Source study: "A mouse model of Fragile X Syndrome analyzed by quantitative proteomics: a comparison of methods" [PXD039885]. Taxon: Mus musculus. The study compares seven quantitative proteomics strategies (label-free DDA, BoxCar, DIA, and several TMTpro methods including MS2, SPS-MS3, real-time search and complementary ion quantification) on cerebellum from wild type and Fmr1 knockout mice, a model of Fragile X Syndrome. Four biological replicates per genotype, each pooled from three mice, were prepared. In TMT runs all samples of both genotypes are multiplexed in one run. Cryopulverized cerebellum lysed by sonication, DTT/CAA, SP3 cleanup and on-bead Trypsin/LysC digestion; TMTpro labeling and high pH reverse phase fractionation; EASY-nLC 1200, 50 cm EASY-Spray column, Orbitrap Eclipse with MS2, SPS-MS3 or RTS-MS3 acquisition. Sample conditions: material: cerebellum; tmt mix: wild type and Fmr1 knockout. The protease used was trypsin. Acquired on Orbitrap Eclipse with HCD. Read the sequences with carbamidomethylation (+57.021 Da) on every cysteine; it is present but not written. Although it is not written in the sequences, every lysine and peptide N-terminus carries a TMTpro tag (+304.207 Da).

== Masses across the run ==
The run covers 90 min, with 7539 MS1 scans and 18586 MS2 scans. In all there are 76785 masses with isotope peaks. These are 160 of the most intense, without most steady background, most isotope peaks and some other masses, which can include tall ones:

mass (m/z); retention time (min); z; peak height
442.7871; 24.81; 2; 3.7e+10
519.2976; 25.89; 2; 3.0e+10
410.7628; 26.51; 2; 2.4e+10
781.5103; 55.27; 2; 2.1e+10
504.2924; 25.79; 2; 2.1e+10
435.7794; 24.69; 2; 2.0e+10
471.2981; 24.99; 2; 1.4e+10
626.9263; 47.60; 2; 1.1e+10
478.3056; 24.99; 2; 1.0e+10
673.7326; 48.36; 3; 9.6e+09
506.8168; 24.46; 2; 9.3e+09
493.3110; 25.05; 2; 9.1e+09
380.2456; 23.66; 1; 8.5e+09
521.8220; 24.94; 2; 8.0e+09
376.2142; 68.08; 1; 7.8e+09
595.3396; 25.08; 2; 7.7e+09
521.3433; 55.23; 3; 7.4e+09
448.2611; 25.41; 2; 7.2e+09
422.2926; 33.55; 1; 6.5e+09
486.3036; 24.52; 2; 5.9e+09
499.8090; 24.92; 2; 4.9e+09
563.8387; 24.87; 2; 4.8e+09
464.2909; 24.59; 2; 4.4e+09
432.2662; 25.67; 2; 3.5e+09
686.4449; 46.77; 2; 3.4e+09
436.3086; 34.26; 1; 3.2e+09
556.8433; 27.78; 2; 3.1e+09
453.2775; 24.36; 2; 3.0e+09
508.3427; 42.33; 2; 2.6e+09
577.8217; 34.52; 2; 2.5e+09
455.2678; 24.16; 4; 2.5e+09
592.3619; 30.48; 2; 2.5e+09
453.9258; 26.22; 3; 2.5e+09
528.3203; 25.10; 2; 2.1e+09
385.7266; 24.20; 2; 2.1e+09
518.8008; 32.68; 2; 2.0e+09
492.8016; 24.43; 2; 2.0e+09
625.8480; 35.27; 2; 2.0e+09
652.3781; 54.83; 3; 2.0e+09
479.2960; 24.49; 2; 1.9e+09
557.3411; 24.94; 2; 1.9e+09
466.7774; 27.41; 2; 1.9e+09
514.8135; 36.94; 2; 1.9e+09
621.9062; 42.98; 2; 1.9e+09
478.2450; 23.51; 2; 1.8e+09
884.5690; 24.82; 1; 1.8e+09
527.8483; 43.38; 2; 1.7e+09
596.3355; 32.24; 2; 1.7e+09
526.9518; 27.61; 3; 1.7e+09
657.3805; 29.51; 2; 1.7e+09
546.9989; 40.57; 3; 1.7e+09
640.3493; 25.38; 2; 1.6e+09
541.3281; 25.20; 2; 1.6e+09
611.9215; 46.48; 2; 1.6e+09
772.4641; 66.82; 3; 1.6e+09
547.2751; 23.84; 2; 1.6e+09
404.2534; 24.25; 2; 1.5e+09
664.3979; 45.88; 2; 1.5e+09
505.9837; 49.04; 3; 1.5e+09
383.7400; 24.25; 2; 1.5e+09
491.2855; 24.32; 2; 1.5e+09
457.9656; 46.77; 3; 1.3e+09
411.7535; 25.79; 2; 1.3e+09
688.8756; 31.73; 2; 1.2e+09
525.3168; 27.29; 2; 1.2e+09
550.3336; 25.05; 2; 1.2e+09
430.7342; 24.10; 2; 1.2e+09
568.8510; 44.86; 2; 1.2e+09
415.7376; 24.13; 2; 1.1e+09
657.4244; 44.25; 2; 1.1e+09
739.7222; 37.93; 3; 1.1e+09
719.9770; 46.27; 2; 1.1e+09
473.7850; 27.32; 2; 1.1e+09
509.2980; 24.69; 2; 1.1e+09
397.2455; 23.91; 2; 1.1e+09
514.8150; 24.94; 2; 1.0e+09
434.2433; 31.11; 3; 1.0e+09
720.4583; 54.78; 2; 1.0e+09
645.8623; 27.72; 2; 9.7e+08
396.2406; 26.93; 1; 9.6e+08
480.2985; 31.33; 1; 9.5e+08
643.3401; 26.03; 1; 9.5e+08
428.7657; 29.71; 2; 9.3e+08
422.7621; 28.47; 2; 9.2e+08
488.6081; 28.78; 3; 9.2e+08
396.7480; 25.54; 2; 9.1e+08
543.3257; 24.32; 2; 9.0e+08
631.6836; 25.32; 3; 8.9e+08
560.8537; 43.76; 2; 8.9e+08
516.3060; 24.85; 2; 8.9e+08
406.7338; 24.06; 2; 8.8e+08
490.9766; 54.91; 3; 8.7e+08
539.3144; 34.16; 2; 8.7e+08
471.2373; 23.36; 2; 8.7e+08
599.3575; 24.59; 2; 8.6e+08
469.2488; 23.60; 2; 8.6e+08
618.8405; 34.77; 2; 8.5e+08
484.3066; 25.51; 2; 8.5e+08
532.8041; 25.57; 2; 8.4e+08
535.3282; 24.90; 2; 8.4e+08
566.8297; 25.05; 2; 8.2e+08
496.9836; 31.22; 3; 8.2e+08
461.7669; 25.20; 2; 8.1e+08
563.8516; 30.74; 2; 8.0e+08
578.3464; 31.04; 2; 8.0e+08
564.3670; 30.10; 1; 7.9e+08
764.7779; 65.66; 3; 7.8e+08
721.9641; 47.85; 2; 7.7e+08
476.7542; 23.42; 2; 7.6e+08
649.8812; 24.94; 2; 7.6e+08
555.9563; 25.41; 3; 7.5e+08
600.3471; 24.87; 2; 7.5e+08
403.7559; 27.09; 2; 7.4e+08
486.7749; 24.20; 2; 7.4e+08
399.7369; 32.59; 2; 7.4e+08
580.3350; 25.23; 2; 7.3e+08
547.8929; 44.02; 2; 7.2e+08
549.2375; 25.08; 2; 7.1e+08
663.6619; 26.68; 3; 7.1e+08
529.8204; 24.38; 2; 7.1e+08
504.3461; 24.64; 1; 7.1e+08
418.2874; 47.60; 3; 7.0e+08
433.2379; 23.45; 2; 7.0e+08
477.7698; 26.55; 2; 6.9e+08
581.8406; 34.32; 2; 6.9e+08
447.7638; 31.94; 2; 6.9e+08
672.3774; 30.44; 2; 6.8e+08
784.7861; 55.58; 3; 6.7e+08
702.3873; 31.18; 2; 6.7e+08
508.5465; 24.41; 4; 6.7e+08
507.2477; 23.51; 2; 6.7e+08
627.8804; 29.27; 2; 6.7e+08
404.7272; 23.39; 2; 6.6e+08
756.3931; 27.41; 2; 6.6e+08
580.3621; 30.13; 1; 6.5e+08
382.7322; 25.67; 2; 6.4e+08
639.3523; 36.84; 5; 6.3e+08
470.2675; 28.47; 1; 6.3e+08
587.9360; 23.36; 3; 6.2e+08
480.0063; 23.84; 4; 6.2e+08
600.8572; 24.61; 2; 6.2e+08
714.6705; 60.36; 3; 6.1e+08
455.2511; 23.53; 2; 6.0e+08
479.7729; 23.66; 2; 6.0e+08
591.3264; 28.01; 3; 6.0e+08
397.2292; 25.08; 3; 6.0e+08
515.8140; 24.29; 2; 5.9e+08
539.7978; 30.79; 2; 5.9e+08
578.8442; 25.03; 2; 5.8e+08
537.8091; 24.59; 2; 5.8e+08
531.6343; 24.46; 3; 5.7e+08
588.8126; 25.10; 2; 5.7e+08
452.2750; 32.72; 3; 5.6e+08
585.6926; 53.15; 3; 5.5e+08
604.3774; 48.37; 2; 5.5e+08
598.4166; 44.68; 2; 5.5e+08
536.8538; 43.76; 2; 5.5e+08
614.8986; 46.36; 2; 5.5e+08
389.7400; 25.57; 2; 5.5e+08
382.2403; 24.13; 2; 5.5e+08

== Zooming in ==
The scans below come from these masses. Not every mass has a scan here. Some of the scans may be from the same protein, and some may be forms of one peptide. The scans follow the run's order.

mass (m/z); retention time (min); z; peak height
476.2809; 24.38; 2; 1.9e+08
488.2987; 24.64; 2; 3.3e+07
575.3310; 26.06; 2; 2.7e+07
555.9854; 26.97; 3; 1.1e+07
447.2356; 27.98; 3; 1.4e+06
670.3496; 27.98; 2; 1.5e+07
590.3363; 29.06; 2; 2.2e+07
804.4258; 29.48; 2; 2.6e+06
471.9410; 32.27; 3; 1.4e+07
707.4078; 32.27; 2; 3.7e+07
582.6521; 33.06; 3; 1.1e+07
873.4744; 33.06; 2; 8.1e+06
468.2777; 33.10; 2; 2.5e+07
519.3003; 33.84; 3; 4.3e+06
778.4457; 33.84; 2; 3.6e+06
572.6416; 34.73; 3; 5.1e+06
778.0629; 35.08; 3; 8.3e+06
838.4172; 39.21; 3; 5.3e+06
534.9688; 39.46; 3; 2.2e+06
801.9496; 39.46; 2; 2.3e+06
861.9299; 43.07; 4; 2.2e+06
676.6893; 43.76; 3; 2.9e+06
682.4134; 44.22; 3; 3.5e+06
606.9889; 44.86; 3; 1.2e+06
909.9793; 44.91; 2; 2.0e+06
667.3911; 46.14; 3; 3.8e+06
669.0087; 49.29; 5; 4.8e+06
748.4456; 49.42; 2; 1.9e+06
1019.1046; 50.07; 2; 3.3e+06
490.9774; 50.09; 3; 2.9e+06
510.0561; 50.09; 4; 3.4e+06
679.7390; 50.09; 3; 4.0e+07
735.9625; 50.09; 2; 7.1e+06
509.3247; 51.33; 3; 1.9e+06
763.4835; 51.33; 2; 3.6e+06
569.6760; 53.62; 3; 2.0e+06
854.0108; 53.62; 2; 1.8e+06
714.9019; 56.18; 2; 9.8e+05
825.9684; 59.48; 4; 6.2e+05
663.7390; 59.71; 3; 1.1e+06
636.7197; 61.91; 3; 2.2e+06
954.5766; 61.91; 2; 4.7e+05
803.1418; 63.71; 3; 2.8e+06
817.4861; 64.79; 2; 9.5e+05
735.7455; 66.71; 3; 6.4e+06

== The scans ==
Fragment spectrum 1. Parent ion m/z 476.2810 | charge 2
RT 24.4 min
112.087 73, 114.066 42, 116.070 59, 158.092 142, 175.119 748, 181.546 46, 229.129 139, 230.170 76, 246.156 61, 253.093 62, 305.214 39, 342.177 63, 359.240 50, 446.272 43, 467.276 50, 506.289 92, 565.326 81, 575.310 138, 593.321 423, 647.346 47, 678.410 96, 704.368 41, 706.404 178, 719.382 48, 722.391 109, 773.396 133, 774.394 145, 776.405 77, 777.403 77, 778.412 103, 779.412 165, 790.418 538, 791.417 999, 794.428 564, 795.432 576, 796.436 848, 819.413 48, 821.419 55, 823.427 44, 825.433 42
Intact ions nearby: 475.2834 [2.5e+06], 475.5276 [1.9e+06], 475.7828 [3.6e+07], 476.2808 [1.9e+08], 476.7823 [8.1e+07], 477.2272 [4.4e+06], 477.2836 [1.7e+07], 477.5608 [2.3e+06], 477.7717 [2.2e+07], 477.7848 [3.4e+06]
Peak labels: y1 +R = 175.119, y2 +A = 246.156, y3 +L = 359.240, y4 +S = 446.272, b3 +GGS = 506.289, b4 +S = 593.321, b5 +L = 706.404, y1-NH3 = 158.092, y2-NH3 = 229.129, b4-H2O = 575.310, a4 = 565.326, a5 = 678.410, parent-H2O++ = 467.276, immonium R-NH3 = 112.087, intact tag = 305.214
Best match: GGSSLAR
P(correct): 60%
Next best: SGGSLAR - 35%
Protein: H1.10 linker histone (H1f10, A0A991ENW0), if the peptide is right

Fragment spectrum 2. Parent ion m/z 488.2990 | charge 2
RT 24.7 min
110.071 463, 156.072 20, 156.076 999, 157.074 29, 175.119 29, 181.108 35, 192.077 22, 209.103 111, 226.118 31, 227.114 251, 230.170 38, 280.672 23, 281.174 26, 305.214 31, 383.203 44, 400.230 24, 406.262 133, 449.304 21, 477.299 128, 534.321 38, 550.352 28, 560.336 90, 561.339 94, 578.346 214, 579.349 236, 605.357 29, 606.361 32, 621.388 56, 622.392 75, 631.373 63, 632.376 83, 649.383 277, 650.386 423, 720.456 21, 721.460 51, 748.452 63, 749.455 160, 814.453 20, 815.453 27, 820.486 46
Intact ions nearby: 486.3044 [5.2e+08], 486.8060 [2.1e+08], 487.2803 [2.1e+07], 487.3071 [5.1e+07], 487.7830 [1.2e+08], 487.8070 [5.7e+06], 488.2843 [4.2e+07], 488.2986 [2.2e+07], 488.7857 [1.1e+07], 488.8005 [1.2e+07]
Peak labels: y1 +R = 175.119, y4 +AGP = 400.230, b1 +T = 406.262, b2 +A = 477.299, y4-NH3 = 383.203, a2 = 449.304, intact tag = 305.214
Best match: TAVAGPR
P(correct): 45%
Protein: Tensin-1 (Tns1, E9Q0S6), if the peptide is right

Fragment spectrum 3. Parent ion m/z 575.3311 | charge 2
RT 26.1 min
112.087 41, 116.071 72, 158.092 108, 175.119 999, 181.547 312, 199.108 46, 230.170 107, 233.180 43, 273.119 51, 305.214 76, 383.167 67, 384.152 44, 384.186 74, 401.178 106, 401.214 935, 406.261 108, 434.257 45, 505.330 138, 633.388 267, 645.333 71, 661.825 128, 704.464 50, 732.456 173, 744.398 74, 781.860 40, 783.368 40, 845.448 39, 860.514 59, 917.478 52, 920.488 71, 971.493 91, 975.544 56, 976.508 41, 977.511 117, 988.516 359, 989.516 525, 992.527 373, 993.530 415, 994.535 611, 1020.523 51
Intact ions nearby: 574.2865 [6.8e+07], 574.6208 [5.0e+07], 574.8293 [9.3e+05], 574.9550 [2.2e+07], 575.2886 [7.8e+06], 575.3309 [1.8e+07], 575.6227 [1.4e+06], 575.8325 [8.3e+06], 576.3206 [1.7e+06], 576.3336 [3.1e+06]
Peak labels: y1 +R = 175.119, y6 = 645.333, y7 +V = 744.398, b1 +T = 406.261, b2 +V = 505.330, b4 +AG = 633.388, b5 +V = 732.456, b6 +Q = 860.514, b7 +D = 975.544, y1-NH3 = 158.092, y2-NH3 = 273.119, y3-NH3 = 401.178, a5 = 704.464, immonium R-NH3 = 112.087, intact tag = 305.214
Best match: TVAGVQDR
P(correct): 99%
Protein: Protein tweety homolog 3 (Ttyh3, Q6P5F7)

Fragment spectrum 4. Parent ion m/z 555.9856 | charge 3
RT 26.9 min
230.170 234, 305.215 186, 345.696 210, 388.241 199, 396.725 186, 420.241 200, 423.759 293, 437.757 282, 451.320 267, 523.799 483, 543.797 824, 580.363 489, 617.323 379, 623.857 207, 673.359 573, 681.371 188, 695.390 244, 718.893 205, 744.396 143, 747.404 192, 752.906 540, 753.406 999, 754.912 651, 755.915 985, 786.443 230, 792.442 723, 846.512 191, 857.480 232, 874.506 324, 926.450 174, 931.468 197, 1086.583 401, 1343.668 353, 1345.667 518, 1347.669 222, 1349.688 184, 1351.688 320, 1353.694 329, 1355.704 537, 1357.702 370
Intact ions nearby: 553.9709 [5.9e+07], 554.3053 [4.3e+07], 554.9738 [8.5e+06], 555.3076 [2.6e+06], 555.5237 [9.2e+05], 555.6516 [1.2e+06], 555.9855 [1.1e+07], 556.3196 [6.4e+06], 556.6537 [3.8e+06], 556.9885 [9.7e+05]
Peak labels: y1 +K = 451.320, y2 +E = 580.363, y3 +D = 695.390, y4 +P = 792.442, y4++ = 396.725, y8++ = 623.857, b1 +D = 420.241, b3++ +RN = 345.696, b5 +LA = 874.506, b5++ = 437.757, b7 +PD = 1086.583, b7++ = 543.797, b3-NH3 = 673.359, b4-NH3 = 786.443, b5-NH3 = 857.480, a5 = 846.512, intact tag = 305.215
Best match: DRNLAPDEK
P(correct): 99%
Protein: Luc7-like protein 3 (Luc7l3, Q5SUF2)

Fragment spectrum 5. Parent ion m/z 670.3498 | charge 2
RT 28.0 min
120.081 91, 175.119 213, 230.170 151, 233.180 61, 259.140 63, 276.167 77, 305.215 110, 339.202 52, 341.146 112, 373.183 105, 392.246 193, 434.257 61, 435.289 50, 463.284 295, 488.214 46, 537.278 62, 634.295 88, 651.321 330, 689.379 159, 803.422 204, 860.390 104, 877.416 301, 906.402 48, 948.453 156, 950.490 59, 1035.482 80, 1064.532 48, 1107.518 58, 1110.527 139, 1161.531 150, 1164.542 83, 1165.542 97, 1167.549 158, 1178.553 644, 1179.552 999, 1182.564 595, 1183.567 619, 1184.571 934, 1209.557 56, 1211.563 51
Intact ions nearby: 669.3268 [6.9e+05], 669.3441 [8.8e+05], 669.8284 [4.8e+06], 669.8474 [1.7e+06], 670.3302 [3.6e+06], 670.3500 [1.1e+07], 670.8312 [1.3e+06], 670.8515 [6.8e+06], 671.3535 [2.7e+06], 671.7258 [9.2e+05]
Peak labels: y1 +R = 175.119, y2 +T = 276.167, y4 +FN = 537.278, y5 +N = 651.321, y7 +PE = 877.416, y8 +A = 948.453, b1 +S = 392.246, b2 +A = 463.284, b4 +PE = 689.379, b5 +N = 803.422, b6 +F = 950.490, b7 +N = 1064.532, y2-NH3 = 259.140, y3-NH3 = 373.183, y5-NH3 = 634.295, y7-NH3 = 860.390, a2 = 435.289, int PEN = 341.146, int PENF = 488.214, immonium F = 120.081, intact tag = 305.215
Best match: SAPENFNTR
P(correct): 99%
Protein: Glypican-6 (Gpc6, Q9R087)

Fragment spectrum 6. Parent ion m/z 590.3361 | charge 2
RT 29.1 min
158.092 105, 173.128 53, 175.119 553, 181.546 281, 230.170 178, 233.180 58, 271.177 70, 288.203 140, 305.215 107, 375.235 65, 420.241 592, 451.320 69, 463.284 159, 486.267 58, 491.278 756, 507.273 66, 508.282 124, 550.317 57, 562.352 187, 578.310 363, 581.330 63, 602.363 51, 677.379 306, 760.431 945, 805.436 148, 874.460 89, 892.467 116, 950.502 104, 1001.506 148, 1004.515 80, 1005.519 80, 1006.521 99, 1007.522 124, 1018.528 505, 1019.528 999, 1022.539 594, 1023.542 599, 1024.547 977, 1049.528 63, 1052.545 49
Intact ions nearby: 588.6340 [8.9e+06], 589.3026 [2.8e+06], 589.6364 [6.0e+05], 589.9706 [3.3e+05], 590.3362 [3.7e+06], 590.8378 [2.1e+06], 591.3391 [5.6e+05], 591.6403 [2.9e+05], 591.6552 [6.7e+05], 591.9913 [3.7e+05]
Peak labels: y1 +R = 175.119, y2 +L = 288.203, y3 +S = 375.235, y5 +VQ = 602.363, y7 +SA = 760.431, b1 +D = 420.241, b2 +S = 507.273, b3 +A = 578.310, b4 +V = 677.379, b5 +Q = 805.436, b6 +S = 892.467, y1-NH3 = 158.092, y2-NH3 = 271.177, y4-NH3 = 486.267, b6-H2O = 874.460, a3 = 550.317, parent-H2O++ = 581.330, intact tag = 305.215
Best match: DSAVQSLR
P(correct): 99%
Protein: GPI inositol-deacylase (Pgap1, Q3UUQ7)

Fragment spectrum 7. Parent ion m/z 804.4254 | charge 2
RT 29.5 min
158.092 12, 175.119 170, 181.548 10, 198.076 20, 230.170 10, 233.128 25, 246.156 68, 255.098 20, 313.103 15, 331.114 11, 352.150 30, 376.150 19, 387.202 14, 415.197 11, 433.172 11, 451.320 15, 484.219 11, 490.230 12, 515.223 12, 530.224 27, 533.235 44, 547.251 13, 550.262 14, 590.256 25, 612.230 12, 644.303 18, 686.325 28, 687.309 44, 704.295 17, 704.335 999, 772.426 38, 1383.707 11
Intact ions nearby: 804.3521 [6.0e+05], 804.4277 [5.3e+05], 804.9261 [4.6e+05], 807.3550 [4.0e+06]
Peak labels: y1 +K = 451.320, parent-CH4SO++ = 772.426
Best match: DSISTM(+15.99)SDK
P(correct): 60%
Protein: Motile sperm domain-containing protein 2 (Mospd2, Q9CWP6), if the peptide is right

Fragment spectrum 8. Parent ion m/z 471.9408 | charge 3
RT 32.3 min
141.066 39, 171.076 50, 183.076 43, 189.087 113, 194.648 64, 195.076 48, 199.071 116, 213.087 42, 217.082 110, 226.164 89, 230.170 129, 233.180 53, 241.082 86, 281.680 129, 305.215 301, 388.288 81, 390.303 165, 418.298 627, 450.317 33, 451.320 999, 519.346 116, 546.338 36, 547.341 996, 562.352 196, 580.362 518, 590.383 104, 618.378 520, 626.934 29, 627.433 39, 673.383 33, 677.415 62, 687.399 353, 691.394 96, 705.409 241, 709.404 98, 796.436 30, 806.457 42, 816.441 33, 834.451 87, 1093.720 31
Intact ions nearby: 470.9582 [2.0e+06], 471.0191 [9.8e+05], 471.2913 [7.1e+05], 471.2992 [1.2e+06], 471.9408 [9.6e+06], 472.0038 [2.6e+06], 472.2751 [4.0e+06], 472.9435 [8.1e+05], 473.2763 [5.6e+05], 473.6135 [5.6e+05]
Peak labels: y1 +K = 451.320, y1++ = 226.164, y2 +E = 580.362, y3 +E = 709.404, y4 +S = 796.436, b1 +L = 418.298, b2 +E = 547.341, b3 +A = 618.378, b4 +S = 705.409, b5 +E = 834.451, y2-H2O = 562.352, y2-H2O++ = 281.680, y3-H2O = 691.394, b4-H2O = 687.399, b5-H2O = 816.441, a1 = 390.303, a2 = 519.346, a3 = 590.383, a4 = 677.415, a5 = 806.457, int SE-CO = 189.087, int SE-H2O = 199.071, int SE = 217.082, intact tag = 305.215
Best match: LEASEEK
P(correct): 99%
Protein: Histidine--tRNA ligase, cytoplasmic (Hars1, Q61035)

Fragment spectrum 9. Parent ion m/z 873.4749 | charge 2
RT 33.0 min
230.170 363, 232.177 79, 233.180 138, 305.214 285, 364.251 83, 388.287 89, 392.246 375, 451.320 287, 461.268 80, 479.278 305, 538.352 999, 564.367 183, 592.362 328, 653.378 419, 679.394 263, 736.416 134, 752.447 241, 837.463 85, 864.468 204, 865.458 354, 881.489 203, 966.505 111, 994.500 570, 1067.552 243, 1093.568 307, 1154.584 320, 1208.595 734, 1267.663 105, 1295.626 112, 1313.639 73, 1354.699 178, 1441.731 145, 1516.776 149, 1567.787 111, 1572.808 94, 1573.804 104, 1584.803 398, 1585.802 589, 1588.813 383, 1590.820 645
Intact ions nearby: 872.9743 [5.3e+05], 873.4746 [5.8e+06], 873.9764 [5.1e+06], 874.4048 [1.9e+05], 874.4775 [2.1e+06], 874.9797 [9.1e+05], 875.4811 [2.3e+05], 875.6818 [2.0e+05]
Peak labels: y1 +K = 451.320, y2 +S = 538.352, y3 +D = 653.378, y4 +V = 752.447, y5 +E = 881.489, y7 +GE = 1067.552, y8 +S = 1154.584, y9 +L = 1267.663, y10 +S = 1354.699, b1 +S = 392.246, b2 +S = 479.278, b3 +L = 592.362, b4 +S = 679.394, b5 +G = 736.416, b6 +E = 865.458, b7 +E = 994.500, b8 +V = 1093.568, b9 +D = 1208.595, b10 +S = 1295.626, b2-H2O = 461.268, a1 = 364.251, a3 = 564.367, a6 = 837.463, a7 = 966.505, parent-H2O++ = 864.468, intact tag = 305.214
Best match: SSLSGEEVDSK
P(correct): 99%
Protein: Cysteine--tRNA ligase, cytoplasmic (Cars1, Q9ER72)

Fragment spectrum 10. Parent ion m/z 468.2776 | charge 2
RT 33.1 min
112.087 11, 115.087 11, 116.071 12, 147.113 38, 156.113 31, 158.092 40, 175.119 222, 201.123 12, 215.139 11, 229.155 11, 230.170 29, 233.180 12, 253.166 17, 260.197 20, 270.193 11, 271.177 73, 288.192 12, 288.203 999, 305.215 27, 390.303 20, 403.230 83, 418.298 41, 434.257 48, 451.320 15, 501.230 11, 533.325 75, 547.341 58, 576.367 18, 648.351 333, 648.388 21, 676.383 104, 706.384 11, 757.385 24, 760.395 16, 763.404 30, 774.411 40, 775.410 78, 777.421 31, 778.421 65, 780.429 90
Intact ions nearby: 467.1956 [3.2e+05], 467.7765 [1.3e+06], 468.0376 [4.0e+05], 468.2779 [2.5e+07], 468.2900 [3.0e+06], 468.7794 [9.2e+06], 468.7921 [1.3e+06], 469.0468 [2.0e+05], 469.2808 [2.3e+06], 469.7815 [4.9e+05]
Peak labels: -
Best match: unassigned

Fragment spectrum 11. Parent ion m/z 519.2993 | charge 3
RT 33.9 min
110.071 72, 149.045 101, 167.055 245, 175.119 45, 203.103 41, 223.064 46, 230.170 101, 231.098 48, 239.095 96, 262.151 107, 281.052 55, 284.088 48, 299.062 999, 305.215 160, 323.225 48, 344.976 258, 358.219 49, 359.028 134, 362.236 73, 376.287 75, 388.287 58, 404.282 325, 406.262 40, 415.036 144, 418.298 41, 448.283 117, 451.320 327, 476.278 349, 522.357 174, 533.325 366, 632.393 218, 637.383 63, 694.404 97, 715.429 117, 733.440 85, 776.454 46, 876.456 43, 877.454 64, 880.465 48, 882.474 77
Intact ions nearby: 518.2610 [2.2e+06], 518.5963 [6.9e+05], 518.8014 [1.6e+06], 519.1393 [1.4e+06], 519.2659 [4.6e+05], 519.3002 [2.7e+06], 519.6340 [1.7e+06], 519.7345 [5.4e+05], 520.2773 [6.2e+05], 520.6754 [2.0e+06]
Peak labels: y1 +K = 451.320, y2 +A = 522.357, y3 +D = 637.383, y4 +G = 694.404, b1 +V = 404.282, b2 +E = 533.325, b3 +V = 632.393, b4 +T = 733.440, b4-H2O = 715.429, a1 = 376.287, intact tag = 305.215
Best match: VEVTEGDAK
P(correct): 99%
Protein: PHD finger protein 3 (Phf3, B2RQG2)

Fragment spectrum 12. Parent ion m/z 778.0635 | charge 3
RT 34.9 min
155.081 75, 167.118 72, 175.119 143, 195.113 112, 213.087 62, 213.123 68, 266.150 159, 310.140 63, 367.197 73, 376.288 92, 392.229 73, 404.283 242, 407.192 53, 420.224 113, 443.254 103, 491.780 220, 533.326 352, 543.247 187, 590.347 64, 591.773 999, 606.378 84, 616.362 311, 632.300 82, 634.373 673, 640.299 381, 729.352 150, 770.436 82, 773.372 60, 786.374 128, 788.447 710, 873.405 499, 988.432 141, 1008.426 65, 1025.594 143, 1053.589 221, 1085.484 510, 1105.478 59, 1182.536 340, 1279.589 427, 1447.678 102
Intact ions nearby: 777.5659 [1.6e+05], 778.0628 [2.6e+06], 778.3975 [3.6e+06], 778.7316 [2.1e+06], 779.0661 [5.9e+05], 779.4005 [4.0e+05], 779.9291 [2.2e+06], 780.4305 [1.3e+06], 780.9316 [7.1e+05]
Peak labels: y1 +R = 175.119, y6 = 632.300, y7 +P = 729.352, y8 +G = 786.374, y9 +S = 873.405, y10 +D = 988.432, y11 +P = 1085.484, y11++ = 543.247, y12 +P = 1182.536, y12++ = 591.773, y13 +P = 1279.589, y13++ = 640.299, y15 +PA = 1447.678, b1 +V = 404.283, b2 +E = 533.326, b3 +T = 634.373, b5 +PG = 788.447, b8 +PPA = 1053.589, b3-H2O = 616.362, b5-H2O = 770.436, a1 = 376.288, a3 = 606.378, a8 = 1025.594, int PG = 155.081, int PP-CO = 167.118, int PP = 195.113, int PD = 213.087, int PPA = 266.150, int PPD = 310.140, int PPPD = 407.192, int PGPPA = 420.224
Best match: VETPGPPAPPPDSGPPASSDR
P(correct): 99%
Protein: Src homology 2 domain containing F (Shf, A2AQ87)

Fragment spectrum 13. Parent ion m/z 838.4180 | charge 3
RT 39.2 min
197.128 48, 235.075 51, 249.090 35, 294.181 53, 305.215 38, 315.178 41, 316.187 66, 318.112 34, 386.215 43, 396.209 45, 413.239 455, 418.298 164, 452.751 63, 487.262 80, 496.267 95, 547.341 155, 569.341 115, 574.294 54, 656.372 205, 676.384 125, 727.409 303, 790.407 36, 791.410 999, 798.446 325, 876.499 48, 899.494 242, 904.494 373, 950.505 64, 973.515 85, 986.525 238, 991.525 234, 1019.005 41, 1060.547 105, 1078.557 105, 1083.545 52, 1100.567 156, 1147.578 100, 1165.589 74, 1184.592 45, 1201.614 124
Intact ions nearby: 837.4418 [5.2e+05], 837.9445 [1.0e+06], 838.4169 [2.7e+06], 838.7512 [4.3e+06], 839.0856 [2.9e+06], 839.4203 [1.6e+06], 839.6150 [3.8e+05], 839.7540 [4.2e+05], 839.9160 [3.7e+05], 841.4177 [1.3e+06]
Peak labels: y3 +PVT = 316.187, y4 +P = 413.239, y5 +R = 569.341, y6 +S = 656.372, y7 +A = 727.409, y8 +A = 798.446, y9 +T = 899.494, y10 +S = 986.525, y11 +N = 1100.567, y12 +T = 1201.614, b1 +L = 418.298, b2 +E = 547.341, b3 +E = 676.384, b4 +D = 791.410, b5 +I = 904.494, b6 +S = 991.525, b7 +S = 1078.557, b8 +S = 1165.589, y11-NH3 = 1083.545, y12-NH3 = 1184.592, b6-H2O = 973.515, b7-H2O = 1060.547, b8-H2O = 1147.578, a5 = 876.499, int PV = 197.128, int SM(+15.99) = 235.075, int M(+15.99)T = 249.090, int PPV = 294.181, int ASR = 315.178, int AASR = 386.215, intact tag = 305.215
Best match: LEEDISSSM(+15.99)TNSTAASRPPVT
P(correct): 99%
Protein: Poly(rC)-binding protein 2 (Pcbp2, Q61990)

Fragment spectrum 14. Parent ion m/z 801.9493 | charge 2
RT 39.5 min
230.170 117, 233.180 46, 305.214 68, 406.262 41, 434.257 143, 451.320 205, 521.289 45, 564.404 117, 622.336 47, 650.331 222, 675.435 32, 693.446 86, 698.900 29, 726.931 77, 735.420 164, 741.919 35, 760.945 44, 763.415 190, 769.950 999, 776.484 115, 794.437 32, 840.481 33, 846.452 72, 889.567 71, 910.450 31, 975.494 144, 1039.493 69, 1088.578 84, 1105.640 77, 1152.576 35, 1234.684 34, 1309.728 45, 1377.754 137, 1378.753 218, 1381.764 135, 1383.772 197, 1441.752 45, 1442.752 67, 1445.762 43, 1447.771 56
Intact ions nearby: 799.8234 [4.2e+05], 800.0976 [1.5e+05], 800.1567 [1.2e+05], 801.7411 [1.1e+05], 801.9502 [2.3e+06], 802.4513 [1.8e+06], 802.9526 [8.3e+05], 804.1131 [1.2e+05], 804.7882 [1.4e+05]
Peak labels: y1 +K = 451.320, y2 +L = 564.404, y3 +E = 693.446, y4 +M(+15.99) = 840.481, b1 +E = 434.257, b2 +S = 521.289, b3 +E = 650.331, b4 +I = 763.415, b5 +M(+15.99) = 910.450, b6 +E = 1039.493, b7 +L = 1152.576, y3-H2O = 675.435, y4-CH4SO = 776.484, y5-CH4SO = 889.567, y7-CH4SO = 1105.640, b5-CH4SO = 846.452, b6-CH4SO = 975.494, b7-CH4SO = 1088.578, a1 = 406.262, a3 = 622.336, a4 = 735.420, parent-CH4SO++ = 769.950, intact tag = 305.214
Best match: ESEIM(+15.99)ELK
P(correct): 99%
Protein: Syntabulin (Sybu, Q8BHS8)

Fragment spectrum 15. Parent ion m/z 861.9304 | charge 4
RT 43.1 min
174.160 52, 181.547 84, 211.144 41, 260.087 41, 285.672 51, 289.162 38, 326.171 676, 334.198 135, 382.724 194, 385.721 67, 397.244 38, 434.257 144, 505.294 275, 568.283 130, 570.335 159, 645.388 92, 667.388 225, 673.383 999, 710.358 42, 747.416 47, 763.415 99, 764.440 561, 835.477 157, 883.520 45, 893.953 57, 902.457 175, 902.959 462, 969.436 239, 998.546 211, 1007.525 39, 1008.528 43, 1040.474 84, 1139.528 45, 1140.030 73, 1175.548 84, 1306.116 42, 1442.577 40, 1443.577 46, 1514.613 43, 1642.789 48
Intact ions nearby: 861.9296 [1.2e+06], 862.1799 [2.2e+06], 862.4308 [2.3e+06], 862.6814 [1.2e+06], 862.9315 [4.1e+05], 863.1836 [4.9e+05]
Peak labels: y3 +GGR = 289.162, y6 +PAL = 570.335, y6++ = 285.672, y7 +P = 667.388, y7++ = 334.198, y8 +P = 764.440, y8++ = 382.724, y9 +A = 835.477, y11 +GD = 1007.525, y20++ = 902.457, b1 +E = 434.257, b2 +A = 505.294, b4 +PA = 673.383, b6 +PL = 883.520, b7 +D = 998.546, y8-NH3 = 747.416, a4 = 645.388, int PL = 211.144, int SGD = 260.087, int PLD = 326.171, int PRAGAD = 568.283, y11 M+1 = 1008.528
Best match: EAPAPLDVAGGEDDPRAGADAASGDAPPPALGGR
P(correct): 90%
Protein: Inactive phospholipase C-like protein 1 (Plcl1, Q3USB7)

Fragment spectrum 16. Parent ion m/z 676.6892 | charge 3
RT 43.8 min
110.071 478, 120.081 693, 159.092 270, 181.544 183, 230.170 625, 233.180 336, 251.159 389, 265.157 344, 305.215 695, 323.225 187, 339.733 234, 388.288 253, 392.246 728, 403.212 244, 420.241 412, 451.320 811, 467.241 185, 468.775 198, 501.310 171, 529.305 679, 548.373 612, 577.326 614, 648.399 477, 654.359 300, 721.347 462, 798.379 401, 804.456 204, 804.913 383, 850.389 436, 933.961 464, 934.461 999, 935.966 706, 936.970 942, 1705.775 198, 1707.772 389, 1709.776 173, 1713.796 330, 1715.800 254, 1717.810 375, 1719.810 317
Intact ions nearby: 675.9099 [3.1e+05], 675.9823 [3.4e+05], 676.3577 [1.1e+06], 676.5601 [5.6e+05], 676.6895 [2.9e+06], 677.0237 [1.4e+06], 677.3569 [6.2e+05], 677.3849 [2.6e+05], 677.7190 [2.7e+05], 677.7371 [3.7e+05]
Peak labels: y1 +K = 451.320, y3++ +AR = 339.733, y5++ +EE = 468.775, y8++ +ELE = 654.359, y10++ +WD = 804.913, b1 +D = 420.241, b3 +WD = 721.347, b4 +E = 850.389, a1 = 392.246, immonium W = 159.092, intact tag = 305.215
Best match: DWDELEEEARK
P(correct): 99%
Protein: FACT complex subunit SPT16 (Supt16h, Q920B9)

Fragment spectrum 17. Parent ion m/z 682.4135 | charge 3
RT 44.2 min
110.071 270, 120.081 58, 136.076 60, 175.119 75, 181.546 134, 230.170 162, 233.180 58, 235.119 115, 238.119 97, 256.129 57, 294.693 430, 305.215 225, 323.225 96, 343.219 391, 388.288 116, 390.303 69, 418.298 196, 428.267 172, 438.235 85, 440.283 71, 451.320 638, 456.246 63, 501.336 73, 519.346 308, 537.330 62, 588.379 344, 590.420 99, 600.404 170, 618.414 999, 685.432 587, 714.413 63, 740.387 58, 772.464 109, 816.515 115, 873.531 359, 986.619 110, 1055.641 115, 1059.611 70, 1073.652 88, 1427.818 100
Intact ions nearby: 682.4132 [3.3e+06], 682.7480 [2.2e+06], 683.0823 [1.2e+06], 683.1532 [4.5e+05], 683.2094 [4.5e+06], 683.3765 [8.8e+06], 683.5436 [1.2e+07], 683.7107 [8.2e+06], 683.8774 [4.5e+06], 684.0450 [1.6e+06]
Peak labels: y1 +K = 451.320, y2 +H = 588.379, y2++ = 294.693, y3 +P = 685.432, y3++ = 343.219, y4 +S = 772.464, y7 +SVT = 1059.611, y11 = 1427.818, y11++ = 714.413, b1 +L = 418.298, b2 +T = 519.346, b3 +V = 618.414, b5 +PT = 816.515, b6 +G = 873.531, b7 +L = 986.619, b8 +S = 1073.652, b2-H2O = 501.336, b3-H2O = 600.404, b8-H2O = 1055.641, a1 = 390.303, a3 = 590.420, int PH = 235.119, int PTG-H2O = 238.119, int PTG = 256.129, int PTGLS = 456.246, immonium H = 110.071, intact tag = 305.215
Best match: LTVPTGLSVTSPHK
P(correct): 99%
Protein: Anion exchange protein 3 (Slc4a3, P16283)

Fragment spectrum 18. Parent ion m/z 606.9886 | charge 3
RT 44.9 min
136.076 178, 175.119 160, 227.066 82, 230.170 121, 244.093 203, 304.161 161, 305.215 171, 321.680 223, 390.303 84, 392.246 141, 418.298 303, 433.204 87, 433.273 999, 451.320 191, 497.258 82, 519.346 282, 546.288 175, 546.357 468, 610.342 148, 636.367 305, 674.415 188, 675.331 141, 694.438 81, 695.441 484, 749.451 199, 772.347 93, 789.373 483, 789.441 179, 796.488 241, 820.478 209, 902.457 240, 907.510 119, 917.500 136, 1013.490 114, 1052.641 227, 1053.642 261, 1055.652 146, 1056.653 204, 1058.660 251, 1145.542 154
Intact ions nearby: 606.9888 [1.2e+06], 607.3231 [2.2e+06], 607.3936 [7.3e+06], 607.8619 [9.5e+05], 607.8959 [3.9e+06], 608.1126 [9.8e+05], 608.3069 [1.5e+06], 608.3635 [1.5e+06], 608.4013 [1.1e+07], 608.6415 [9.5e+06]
Peak labels: y1 +R = 175.119, y2 +E = 304.161, y3 +E = 433.204, y4 +L = 546.288, y5 +E = 675.331, y6 +N = 789.373, y7 +L = 902.457, y9 +DQ = 1145.542, b1 +Q = 433.273, b2 +I = 546.357, b3 +Q = 674.415, b4 +D = 789.441, b5 +Q = 917.500, y6-NH3 = 772.347, y8-NH3 = 1013.490, int QD = 244.093, intact tag = 305.215
Best match: QIQDQLNELEER
P(correct): 99%
Protein: RNA polymerase-associated protein RTF1 homolog (Rtf1, A2AQ19)
Looks chimeric with: SPFIYSPIIAHNR (3+, m/z 607.01): y4 = 497.258, y5 = 610.342, b3 = 636.367, b4 = 749.451, y7 = 820.478, y8 = 907.510

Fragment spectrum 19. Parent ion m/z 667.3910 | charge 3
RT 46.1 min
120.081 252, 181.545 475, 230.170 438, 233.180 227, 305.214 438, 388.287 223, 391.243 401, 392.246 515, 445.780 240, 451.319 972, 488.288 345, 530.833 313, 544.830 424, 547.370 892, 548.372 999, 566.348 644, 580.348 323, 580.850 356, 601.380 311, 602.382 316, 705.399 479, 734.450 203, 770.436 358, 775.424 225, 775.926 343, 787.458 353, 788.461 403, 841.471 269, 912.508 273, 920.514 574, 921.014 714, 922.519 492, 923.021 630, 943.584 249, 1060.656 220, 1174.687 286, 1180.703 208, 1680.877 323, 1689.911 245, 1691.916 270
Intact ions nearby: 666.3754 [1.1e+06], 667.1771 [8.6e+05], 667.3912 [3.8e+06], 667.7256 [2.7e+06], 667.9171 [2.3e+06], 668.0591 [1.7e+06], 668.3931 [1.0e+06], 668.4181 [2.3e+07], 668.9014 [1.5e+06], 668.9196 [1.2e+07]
Peak labels: y1 +K = 451.319, y2 +D = 566.348, y4 +GF = 770.436, y5 +A = 841.471, y6 +A = 912.508, b6++ = 488.288, b7++ +I = 544.830, b8++ +A = 580.348, b12++ = 775.424, b3-NH3 = 705.399, immonium F = 120.081, intact tag = 305.214, b8++ M+1 = 580.850, b12++ M+1 = 775.926
Best match: FRNPVGIAAGFDK
P(correct): 99%
Protein: Dihydroorotate dehydrogenase (quinone), mitochondrial (Dhodh, O35435)

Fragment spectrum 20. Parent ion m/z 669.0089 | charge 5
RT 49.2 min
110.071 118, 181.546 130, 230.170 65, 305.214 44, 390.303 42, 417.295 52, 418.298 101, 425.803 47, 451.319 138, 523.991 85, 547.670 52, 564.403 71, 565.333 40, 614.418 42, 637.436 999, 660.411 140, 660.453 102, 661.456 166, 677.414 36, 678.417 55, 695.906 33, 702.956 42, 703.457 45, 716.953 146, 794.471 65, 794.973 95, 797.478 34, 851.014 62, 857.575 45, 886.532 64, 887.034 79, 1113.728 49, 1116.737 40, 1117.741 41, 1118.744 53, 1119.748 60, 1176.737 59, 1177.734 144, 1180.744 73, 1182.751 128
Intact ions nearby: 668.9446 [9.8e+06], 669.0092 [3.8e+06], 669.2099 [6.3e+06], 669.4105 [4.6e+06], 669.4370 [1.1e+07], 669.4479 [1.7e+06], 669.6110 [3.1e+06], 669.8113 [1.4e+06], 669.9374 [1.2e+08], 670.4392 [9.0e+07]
Peak labels: y1 +K = 451.319, y2 +I = 564.403, y12++ = 794.471, y13++ +I = 851.014, y14++ +A = 886.532, b2++ +KL = 425.803, b7++ = 660.411, b8++ +L = 716.953, b9+++ +H = 523.991, b10+++ +A = 547.670, immonium H = 110.071, intact tag = 305.214, y12++ M+1 = 794.973, y14++ M+1 = 887.034
Best match: KLPSVEGLHAIVVSDRDGVPVIK
P(correct): 85%
Protein: Ragulator complex protein LAMTOR3 (Lamtor3, O88653)

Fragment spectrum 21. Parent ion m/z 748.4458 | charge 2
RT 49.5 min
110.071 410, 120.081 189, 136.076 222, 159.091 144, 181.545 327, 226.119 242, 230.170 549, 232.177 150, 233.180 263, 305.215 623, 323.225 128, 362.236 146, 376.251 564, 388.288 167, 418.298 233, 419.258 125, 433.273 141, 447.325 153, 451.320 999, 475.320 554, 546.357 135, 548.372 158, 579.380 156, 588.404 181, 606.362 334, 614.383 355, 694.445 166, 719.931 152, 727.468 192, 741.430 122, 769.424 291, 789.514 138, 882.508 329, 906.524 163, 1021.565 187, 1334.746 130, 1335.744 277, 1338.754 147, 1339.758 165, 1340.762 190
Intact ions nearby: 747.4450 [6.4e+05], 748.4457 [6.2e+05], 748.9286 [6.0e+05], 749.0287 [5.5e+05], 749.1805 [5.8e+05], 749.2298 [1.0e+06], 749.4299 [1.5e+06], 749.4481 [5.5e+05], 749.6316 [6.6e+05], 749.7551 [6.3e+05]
Peak labels: y1 +K = 451.320, y2 +Y = 614.383, y3 +L = 727.468, y5 +MY = 1021.565, b1 +A = 376.251, b2 +V = 475.320, b3 +M = 606.362, b4 +Y = 769.424, b5 +L = 882.508, a2 = 447.325, a4 = 741.430, immonium Y = 136.076, intact tag = 305.215
Best match: AVMYLYK
P(correct): 99%
Protein: Protein IWS1 homolog (Iws1, Q8C1D8)

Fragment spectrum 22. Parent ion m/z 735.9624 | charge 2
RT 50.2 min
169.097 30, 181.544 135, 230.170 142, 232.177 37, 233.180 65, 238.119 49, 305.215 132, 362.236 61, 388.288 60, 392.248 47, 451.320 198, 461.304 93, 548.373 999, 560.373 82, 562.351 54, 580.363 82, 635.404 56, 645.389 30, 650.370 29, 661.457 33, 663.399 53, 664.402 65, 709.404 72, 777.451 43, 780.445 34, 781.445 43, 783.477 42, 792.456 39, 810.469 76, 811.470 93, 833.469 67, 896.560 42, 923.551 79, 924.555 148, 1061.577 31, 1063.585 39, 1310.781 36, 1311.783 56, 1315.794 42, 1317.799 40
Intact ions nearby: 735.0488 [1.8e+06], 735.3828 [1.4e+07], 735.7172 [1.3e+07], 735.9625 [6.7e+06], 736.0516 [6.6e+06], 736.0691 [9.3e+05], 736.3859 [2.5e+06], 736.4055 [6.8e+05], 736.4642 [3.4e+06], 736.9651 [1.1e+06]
Peak labels: y1 +K = 451.320, y2 +P = 548.373, y3 +L = 661.457, b1 +S = 392.248, b3 +GL = 562.351, b4 +T = 663.399, b5 +F = 810.469, b6 +L = 923.551, b4-H2O = 645.389, b5-H2O = 792.456, a4 = 635.404, intact tag = 305.215
Best match: SGLTFLPK
P(correct): 99%
Protein: GPI inositol-deacylase (Pgap1, Q3UUQ7)

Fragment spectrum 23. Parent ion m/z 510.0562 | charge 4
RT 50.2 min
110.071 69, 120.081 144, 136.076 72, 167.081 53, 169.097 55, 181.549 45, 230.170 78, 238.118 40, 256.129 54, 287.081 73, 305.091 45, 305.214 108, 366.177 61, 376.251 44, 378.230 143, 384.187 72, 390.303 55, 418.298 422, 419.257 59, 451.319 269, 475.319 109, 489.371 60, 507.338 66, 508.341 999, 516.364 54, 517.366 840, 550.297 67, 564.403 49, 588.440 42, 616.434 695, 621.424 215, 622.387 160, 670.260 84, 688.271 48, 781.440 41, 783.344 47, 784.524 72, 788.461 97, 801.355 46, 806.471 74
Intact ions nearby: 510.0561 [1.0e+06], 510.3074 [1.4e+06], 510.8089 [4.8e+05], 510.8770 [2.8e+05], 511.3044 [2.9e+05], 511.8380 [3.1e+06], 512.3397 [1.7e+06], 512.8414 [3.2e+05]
Peak labels: y1 +K = 451.319, y2 +G = 508.341, y3 +I = 621.424, b1 +L = 418.298, b2 +V = 517.366, b3 +V = 616.434, b5 +PA = 784.524, a1 = 390.303, a2 = 489.371, a3 = 588.440, int PA = 169.097, int PAS-H2O = 238.118, int PAS = 256.129, int CGS-H2O = 287.081, int CGS = 305.091, int PASQ = 384.187, intact tag = 305.214
Best match: LVVPASQCGSLIGK
P(correct): 99%
Protein: Poly(rC)-binding protein 2 (Pcbp2, Q61990) (or a close relative)

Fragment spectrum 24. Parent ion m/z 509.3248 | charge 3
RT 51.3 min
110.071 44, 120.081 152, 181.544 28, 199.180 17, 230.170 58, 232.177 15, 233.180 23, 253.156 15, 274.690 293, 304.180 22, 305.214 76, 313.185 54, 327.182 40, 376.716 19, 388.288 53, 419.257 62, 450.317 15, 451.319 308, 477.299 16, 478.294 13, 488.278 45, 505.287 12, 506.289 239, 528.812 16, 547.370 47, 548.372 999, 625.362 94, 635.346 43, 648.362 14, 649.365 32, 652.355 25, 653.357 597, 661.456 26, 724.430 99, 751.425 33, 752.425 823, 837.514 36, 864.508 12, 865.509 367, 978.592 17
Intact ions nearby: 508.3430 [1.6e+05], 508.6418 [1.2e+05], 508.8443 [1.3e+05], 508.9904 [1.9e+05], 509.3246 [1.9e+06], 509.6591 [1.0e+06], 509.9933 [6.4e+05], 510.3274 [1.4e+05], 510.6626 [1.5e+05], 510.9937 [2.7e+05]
Peak labels: y1 +K = 451.319, y2 +P = 548.372, y2++ = 274.690, y3 +I = 661.456, b1 +N = 419.257, b2 +S = 506.289, b3 +F = 653.357, b4 +V = 752.425, b5 +L = 865.509, b6 +I = 978.592, b2-H2O = 488.278, b3-H2O = 635.346, a2 = 478.294, a3 = 625.362, a4 = 724.430, a5 = 837.514, immonium F = 120.081, intact tag = 305.214
Best match: NSFVLIPK
P(correct): 99%
Protein: Taperin (Tprn, A2AI08)

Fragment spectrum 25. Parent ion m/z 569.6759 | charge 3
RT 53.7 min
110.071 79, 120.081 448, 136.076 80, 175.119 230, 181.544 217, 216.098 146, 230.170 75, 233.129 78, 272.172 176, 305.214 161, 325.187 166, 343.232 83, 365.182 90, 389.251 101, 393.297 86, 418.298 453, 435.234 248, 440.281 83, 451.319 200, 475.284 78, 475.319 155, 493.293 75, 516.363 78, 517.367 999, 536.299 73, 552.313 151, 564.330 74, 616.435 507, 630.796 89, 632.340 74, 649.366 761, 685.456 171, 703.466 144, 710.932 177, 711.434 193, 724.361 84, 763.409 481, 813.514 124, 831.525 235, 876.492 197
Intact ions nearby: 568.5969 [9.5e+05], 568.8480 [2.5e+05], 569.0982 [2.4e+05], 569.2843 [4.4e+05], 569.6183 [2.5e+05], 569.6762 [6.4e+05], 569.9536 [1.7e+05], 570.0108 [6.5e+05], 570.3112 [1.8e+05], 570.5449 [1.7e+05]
Peak labels: y1 +R = 175.119, y3 +TL = 389.251, y4 +Y = 552.313, y5 +P = 649.366, y5++ = 325.187, y6 +N = 763.409, y7 +L = 876.492, b1 +L = 418.298, b2 +V = 517.367, b3 +V = 616.435, b4 +S = 703.466, b5 +Q = 831.525, y5-NH3 = 632.340, b4-H2O = 685.456, b5-H2O = 813.514, int SQ = 216.098, immonium Y = 136.076, intact tag = 305.214
Best match: LVVSQLNPYTLR
P(correct): 99%
Protein: Adhesion G protein-coupled receptor L1 (Adgrl1, Q80TR1)

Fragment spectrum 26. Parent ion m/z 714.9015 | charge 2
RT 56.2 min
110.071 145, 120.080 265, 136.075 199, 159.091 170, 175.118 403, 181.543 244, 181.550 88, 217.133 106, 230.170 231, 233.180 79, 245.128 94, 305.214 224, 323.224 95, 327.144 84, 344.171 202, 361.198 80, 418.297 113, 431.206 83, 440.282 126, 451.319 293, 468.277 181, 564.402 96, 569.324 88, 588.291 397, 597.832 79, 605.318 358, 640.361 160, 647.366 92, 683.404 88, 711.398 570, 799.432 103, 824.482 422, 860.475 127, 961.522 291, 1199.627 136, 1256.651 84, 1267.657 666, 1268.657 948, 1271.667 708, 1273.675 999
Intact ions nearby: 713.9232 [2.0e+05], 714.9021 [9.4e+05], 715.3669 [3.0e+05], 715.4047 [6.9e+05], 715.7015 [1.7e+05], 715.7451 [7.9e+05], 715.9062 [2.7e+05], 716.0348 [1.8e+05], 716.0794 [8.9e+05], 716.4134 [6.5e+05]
Peak labels: y1 +R = 175.118, y2 +W = 361.198, y4 +PF = 605.318, y7 +AAI = 860.475, y8 +T = 961.522, b1 +Y = 468.277, b2 +T = 569.324, b3 +A = 640.361, b4 +A = 711.398, b5 +I = 824.482, y2-NH3 = 344.171, y4-NH3 = 588.291, a1 = 440.282, a4 = 683.404, int PF-CO = 217.133, int PF = 245.128, int PFW = 431.206, immonium F = 120.080, immonium Y = 136.075, immonium W = 159.091, intact tag = 305.214
Best match: YTAAIPFWR
P(correct): 99%
Protein: Protein tweety homolog 3 (Ttyh3, Q6P5F7)

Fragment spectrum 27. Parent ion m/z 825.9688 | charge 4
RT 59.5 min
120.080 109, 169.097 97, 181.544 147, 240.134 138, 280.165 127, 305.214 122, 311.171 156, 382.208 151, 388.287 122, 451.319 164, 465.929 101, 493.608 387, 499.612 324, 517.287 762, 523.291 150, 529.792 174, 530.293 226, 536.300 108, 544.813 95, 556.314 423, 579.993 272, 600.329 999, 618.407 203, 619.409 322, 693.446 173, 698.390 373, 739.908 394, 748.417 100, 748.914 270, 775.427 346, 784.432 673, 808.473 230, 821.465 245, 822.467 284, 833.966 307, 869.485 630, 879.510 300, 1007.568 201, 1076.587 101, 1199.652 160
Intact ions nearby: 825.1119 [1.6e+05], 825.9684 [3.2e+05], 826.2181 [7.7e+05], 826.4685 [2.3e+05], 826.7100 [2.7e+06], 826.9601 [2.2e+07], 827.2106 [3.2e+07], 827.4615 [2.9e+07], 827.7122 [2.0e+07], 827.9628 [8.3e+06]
Peak labels: y3 +KEI = 693.446, y4 +D = 808.473, y5 +A = 879.510, y6 +Q = 1007.568, b7++ = 536.300, b8 +Q = 1199.652, b8++ = 600.329, b10++ +PV = 698.390, b11++ +T = 748.914, b12++ +A = 784.432, b13++ +V = 833.966, b14++ +A = 869.485, b11-H2O++ = 739.908, b12-H2O++ = 775.427, parent-H2O++++ = 821.465, int ADKE = 748.417, intact tag = 305.214
Best match: M(+15.99)QLHGIAQPVTAVALAATSLQADKEI
P(correct): 90%
Protein: GA-binding protein alpha chain (Gabpa, Q00422)

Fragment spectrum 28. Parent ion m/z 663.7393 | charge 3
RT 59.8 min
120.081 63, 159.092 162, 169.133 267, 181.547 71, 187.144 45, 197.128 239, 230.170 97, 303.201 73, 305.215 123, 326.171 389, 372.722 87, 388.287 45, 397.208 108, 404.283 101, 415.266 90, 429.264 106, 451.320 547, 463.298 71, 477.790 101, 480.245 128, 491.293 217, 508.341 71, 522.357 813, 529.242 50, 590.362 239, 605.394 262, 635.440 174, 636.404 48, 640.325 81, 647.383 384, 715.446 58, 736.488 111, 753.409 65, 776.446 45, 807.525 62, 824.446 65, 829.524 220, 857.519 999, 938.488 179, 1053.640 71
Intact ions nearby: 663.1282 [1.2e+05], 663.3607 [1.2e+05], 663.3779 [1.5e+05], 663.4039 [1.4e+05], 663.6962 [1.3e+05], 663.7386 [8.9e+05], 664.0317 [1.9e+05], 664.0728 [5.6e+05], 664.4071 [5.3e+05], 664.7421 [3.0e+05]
Peak labels: y1 +K = 451.320, y2 +A = 522.357, y3 +L = 635.440, y4 +T = 736.488, y5 +A = 807.525, b1 +W = 491.293, b2 +V = 590.362, b3 +G = 647.383, b5 +PL = 857.519, b7 +PV = 1053.640, a1 = 463.298, a5 = 829.524, int PV-CO = 169.133, int PV = 197.128, int PVE = 326.171, int PVEA = 397.208, immonium W = 159.092, intact tag = 305.215
Best match: WVGPLPVEATLAK
P(correct): 99%
Protein: Peptidylprolyl isomerase domain and WD repeat-containing protein 1 (Ppwd1, Q8CEC6)

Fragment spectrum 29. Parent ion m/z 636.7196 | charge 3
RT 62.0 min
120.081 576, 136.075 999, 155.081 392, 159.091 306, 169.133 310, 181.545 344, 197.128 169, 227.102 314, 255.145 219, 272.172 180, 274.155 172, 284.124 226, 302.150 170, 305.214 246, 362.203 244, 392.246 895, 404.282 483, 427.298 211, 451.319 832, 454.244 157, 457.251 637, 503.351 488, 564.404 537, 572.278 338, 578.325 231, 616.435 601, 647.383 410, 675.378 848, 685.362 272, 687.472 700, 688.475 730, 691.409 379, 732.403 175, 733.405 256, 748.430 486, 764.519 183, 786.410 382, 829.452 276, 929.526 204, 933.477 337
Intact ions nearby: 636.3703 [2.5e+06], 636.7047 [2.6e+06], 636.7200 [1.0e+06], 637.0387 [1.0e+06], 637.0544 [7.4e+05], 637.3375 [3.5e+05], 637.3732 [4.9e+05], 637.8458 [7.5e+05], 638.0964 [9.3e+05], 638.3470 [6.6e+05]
Peak labels: y1 +K = 451.319, y2 +L = 564.404, y4 +SL = 764.519, b1 +S = 392.246, b2 +W = 578.325, b3 +L = 691.409, b4 +G = 748.430, int GPE = 284.124, int WLGP = 454.244, immonium W = 159.091, intact tag = 305.214
Best match: SWLGPEAVSLLK
P(correct): 99%
Protein: Motile sperm domain-containing protein 2 (Mospd2, Q9CWP6)

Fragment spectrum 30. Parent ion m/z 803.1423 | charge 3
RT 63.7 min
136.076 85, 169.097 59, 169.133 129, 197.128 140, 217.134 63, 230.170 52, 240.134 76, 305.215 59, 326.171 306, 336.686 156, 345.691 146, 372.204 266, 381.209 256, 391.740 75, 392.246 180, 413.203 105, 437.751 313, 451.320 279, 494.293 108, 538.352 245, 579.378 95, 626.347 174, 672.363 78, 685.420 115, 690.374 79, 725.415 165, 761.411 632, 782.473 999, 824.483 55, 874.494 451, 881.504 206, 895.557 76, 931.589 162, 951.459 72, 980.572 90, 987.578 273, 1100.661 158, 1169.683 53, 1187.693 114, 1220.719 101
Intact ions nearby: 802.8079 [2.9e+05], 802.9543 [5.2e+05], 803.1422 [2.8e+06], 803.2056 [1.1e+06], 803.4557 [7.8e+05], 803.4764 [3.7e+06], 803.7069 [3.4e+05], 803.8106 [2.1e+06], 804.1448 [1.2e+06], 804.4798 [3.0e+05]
Peak labels: y1 +K = 451.320, y2 +S = 538.352, y3 +F = 685.420, y4 +P = 782.473, y4++ = 391.740, y5 +I = 895.557, y8 +PVE = 1220.719, b1 +S = 392.246, b4 +PNS = 690.374, b5 +A = 761.411, b6 +I = 874.494, b7 +L = 987.578, b8 +L = 1100.661, b9 +S = 1187.693, b4-H2O = 672.363, b9-H2O = 1169.683, int PV-CO = 169.133, int PV = 197.128, int PVE = 326.171, int SPVE = 413.203, intact tag = 305.215
Best match: SPNSAILLSPVEIPFSK
P(correct): 99%
Protein: Syntabulin (Sybu, Q8BHS8)
Looks chimeric with: SYAVVGVPPDVM(+15.99)GIGPAYAIPAALQK (4+, m/z 802.95): y2 = 579.378, b3 = 626.347, b4 = 725.415, b5 = 824.483, b6 = 881.504, y6 = 931.589, b7 = 980.572

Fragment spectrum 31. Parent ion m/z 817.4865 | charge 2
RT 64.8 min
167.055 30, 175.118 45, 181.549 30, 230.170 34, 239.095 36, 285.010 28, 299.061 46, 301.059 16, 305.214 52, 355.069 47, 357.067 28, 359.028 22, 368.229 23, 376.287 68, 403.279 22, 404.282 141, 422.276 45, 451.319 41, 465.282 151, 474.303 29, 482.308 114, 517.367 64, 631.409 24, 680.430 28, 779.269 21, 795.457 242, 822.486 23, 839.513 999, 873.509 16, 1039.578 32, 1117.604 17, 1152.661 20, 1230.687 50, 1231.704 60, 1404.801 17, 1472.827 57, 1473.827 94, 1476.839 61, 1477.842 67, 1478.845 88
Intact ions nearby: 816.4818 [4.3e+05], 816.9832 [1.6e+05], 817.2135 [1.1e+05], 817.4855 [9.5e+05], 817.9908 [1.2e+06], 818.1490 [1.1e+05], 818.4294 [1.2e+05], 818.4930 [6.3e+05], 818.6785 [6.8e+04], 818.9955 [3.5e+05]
Peak labels: y1 +R = 175.118, y4 +PPL = 482.308, y7 +PFL = 839.513, y9 +YD = 1117.604, y10 +L = 1230.687, b1 +V = 404.282, b2 +L = 517.367, b3 +Y = 680.430, b4 +D = 795.457, b6 +PF = 1039.578, b7 +L = 1152.661, y3-NH3 = 368.229, y4-NH3 = 465.282, y7-NH3 = 822.486, b8-H2O = 1231.704, a1 = 376.287, intact tag = 305.214
Best match: VLYDPFLPPLR
P(correct): 99%
Protein: Carbonic anhydrase-related protein 11 (Ca11, O70354)

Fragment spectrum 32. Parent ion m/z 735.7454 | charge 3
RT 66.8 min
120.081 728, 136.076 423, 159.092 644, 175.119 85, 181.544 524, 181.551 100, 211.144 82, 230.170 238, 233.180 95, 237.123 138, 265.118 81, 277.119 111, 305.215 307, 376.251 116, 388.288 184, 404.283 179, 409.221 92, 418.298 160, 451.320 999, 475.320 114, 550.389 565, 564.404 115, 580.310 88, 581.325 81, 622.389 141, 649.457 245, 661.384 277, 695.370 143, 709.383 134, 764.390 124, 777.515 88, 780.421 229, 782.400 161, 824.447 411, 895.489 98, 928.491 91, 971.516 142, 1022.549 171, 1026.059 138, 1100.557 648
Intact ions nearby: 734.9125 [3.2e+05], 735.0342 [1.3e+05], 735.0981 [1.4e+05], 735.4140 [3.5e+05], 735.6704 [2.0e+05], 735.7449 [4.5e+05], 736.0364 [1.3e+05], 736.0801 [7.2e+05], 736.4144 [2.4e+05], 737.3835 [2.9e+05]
Peak labels: y1 +K = 451.320, y2 +V = 550.389, y3 +V = 649.457, y4 +Q = 777.515, b1 +V = 404.283, b3 +QE = 661.384, b4 +Y = 824.447, b5 +F = 971.516, b6 +E = 1100.557, int FE = 277.119, immonium F = 120.081, immonium Y = 136.076, immonium W = 159.092, intact tag = 305.215
Best match: VQEYFEWAAQVVK
P(correct): 99%
Protein: Guanosine-3',5'-bis(diphosphate) 3'-pyrophosphohydrolase MESH1 (Hddc3, Q9D114)

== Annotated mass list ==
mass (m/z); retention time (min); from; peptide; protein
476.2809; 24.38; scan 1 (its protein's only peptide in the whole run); GGSSLAR (uncertain); H1f10, if the peptide is right (rests on one peptide)
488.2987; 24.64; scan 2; TAVAGPR (only a guess); Tns1, if the peptide is right
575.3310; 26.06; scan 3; TVAGVQDR; Ttyh3
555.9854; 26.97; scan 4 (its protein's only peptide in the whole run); DRNLAPDEK; Luc7l3 (rests on one peptide)
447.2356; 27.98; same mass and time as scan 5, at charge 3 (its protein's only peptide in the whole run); SAPENFNTR; Gpc6 (rests on one peptide)
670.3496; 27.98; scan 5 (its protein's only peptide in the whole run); SAPENFNTR; Gpc6 (rests on one peptide)
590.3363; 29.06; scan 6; DSAVQSLR; Pgap1
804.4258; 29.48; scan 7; DSISTM(+15.99)SDK (uncertain); Mospd2, if the peptide is right
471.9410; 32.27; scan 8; LEASEEK; Hars1
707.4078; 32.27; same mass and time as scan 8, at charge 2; LEASEEK; Hars1
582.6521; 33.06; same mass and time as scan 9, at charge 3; SSLSGEEVDSK; Cars1
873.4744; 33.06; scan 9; SSLSGEEVDSK; Cars1
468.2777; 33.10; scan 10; unknown; -
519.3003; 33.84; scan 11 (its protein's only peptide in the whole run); VEVTEGDAK; Phf3 (rests on one peptide)
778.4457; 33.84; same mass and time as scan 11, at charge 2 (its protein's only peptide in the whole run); VEVTEGDAK; Phf3 (rests on one peptide)
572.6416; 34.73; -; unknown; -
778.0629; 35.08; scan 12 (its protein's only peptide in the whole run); VETPGPPAPPPDSGPPASSDR; Shf (rests on one peptide)
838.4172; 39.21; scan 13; LEEDISSSM(+15.99)TNSTAASRPPVT; Pcbp2
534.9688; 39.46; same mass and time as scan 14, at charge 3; ESEIM(+15.99)ELK; Sybu
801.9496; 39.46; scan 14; ESEIM(+15.99)ELK; Sybu
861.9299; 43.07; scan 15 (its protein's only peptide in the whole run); EAPAPLDVAGGEDDPRAGADAASGDAPPPALGGR; Plcl1 (rests on one peptide)
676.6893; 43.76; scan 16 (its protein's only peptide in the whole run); DWDELEEEARK; Supt16h (rests on one peptide)
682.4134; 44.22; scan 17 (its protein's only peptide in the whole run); LTVPTGLSVTSPHK; Slc4a3 (rests on one peptide)
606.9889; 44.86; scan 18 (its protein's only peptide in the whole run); QIQDQLNELEER; Rtf1 (rests on one peptide)
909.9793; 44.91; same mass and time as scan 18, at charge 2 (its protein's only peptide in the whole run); QIQDQLNELEER; Rtf1 (rests on one peptide)
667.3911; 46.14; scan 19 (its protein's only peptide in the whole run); FRNPVGIAAGFDK; Dhodh (rests on one peptide)
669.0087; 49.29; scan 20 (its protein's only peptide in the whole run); KLPSVEGLHAIVVSDRDGVPVIK; Lamtor3 (rests on one peptide)
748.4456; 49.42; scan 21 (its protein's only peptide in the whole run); AVMYLYK; Iws1 (rests on one peptide)
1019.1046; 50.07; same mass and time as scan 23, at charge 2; LVVPASQCGSLIGK; Pcbp2 (or a close relative)
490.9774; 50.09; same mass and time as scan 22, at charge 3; SGLTFLPK; Pgap1
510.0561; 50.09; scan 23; LVVPASQCGSLIGK; Pcbp2 (or a close relative)
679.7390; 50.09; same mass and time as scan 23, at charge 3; LVVPASQCGSLIGK; Pcbp2 (or a close relative)
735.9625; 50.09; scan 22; SGLTFLPK; Pgap1
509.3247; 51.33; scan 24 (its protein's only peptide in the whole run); NSFVLIPK; Tprn (rests on one peptide)
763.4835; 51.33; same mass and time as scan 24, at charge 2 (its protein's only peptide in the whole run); NSFVLIPK; Tprn (rests on one peptide)
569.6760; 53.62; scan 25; LVVSQLNPYTLR; Adgrl1
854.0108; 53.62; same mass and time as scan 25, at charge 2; LVVSQLNPYTLR; Adgrl1
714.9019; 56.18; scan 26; YTAAIPFWR; Ttyh3
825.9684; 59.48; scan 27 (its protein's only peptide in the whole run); M(+15.99)QLHGIAQPVTAVALAATSLQADKEI; Gabpa (rests on one peptide)
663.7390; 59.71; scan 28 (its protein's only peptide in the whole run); WVGPLPVEATLAK; Ppwd1 (rests on one peptide)
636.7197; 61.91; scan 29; SWLGPEAVSLLK; Mospd2
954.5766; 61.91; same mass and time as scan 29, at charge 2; SWLGPEAVSLLK; Mospd2
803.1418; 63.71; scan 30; SPNSAILLSPVEIPFSK; Sybu
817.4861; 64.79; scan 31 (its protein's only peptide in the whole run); VLYDPFLPPLR; Ca11 (rests on one peptide)
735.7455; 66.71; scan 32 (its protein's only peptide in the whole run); VQEYFEWAAQVVK; Hddc3 (rests on one peptide)

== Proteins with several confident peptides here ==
- Scans 3 and 26: 2 peptides of Protein tweety homolog 3 (Ttyh3, Q6P5F7). These scans cover residues 128-135 and 181-189 of its 524 residues.
- Scans 6 and 22: 2 peptides of GPI inositol-deacylase (Pgap1, Q3UUQ7). These scans cover residues 251-258 and 796-803 of its 922 residues.
- Scans 13 and 23: 2 peptides of Poly(rC)-binding protein 2 (Pcbp2, Q61990). These scans cover residues 79-99 and 102-115 of its 362 residues. 1 of the peptides could also come from a close relative.
- Scans 14 and 30: 2 peptides of Syntabulin (Sybu, Q8BHS8). These scans cover residues 300-307 and 549-565 of its 665 residues.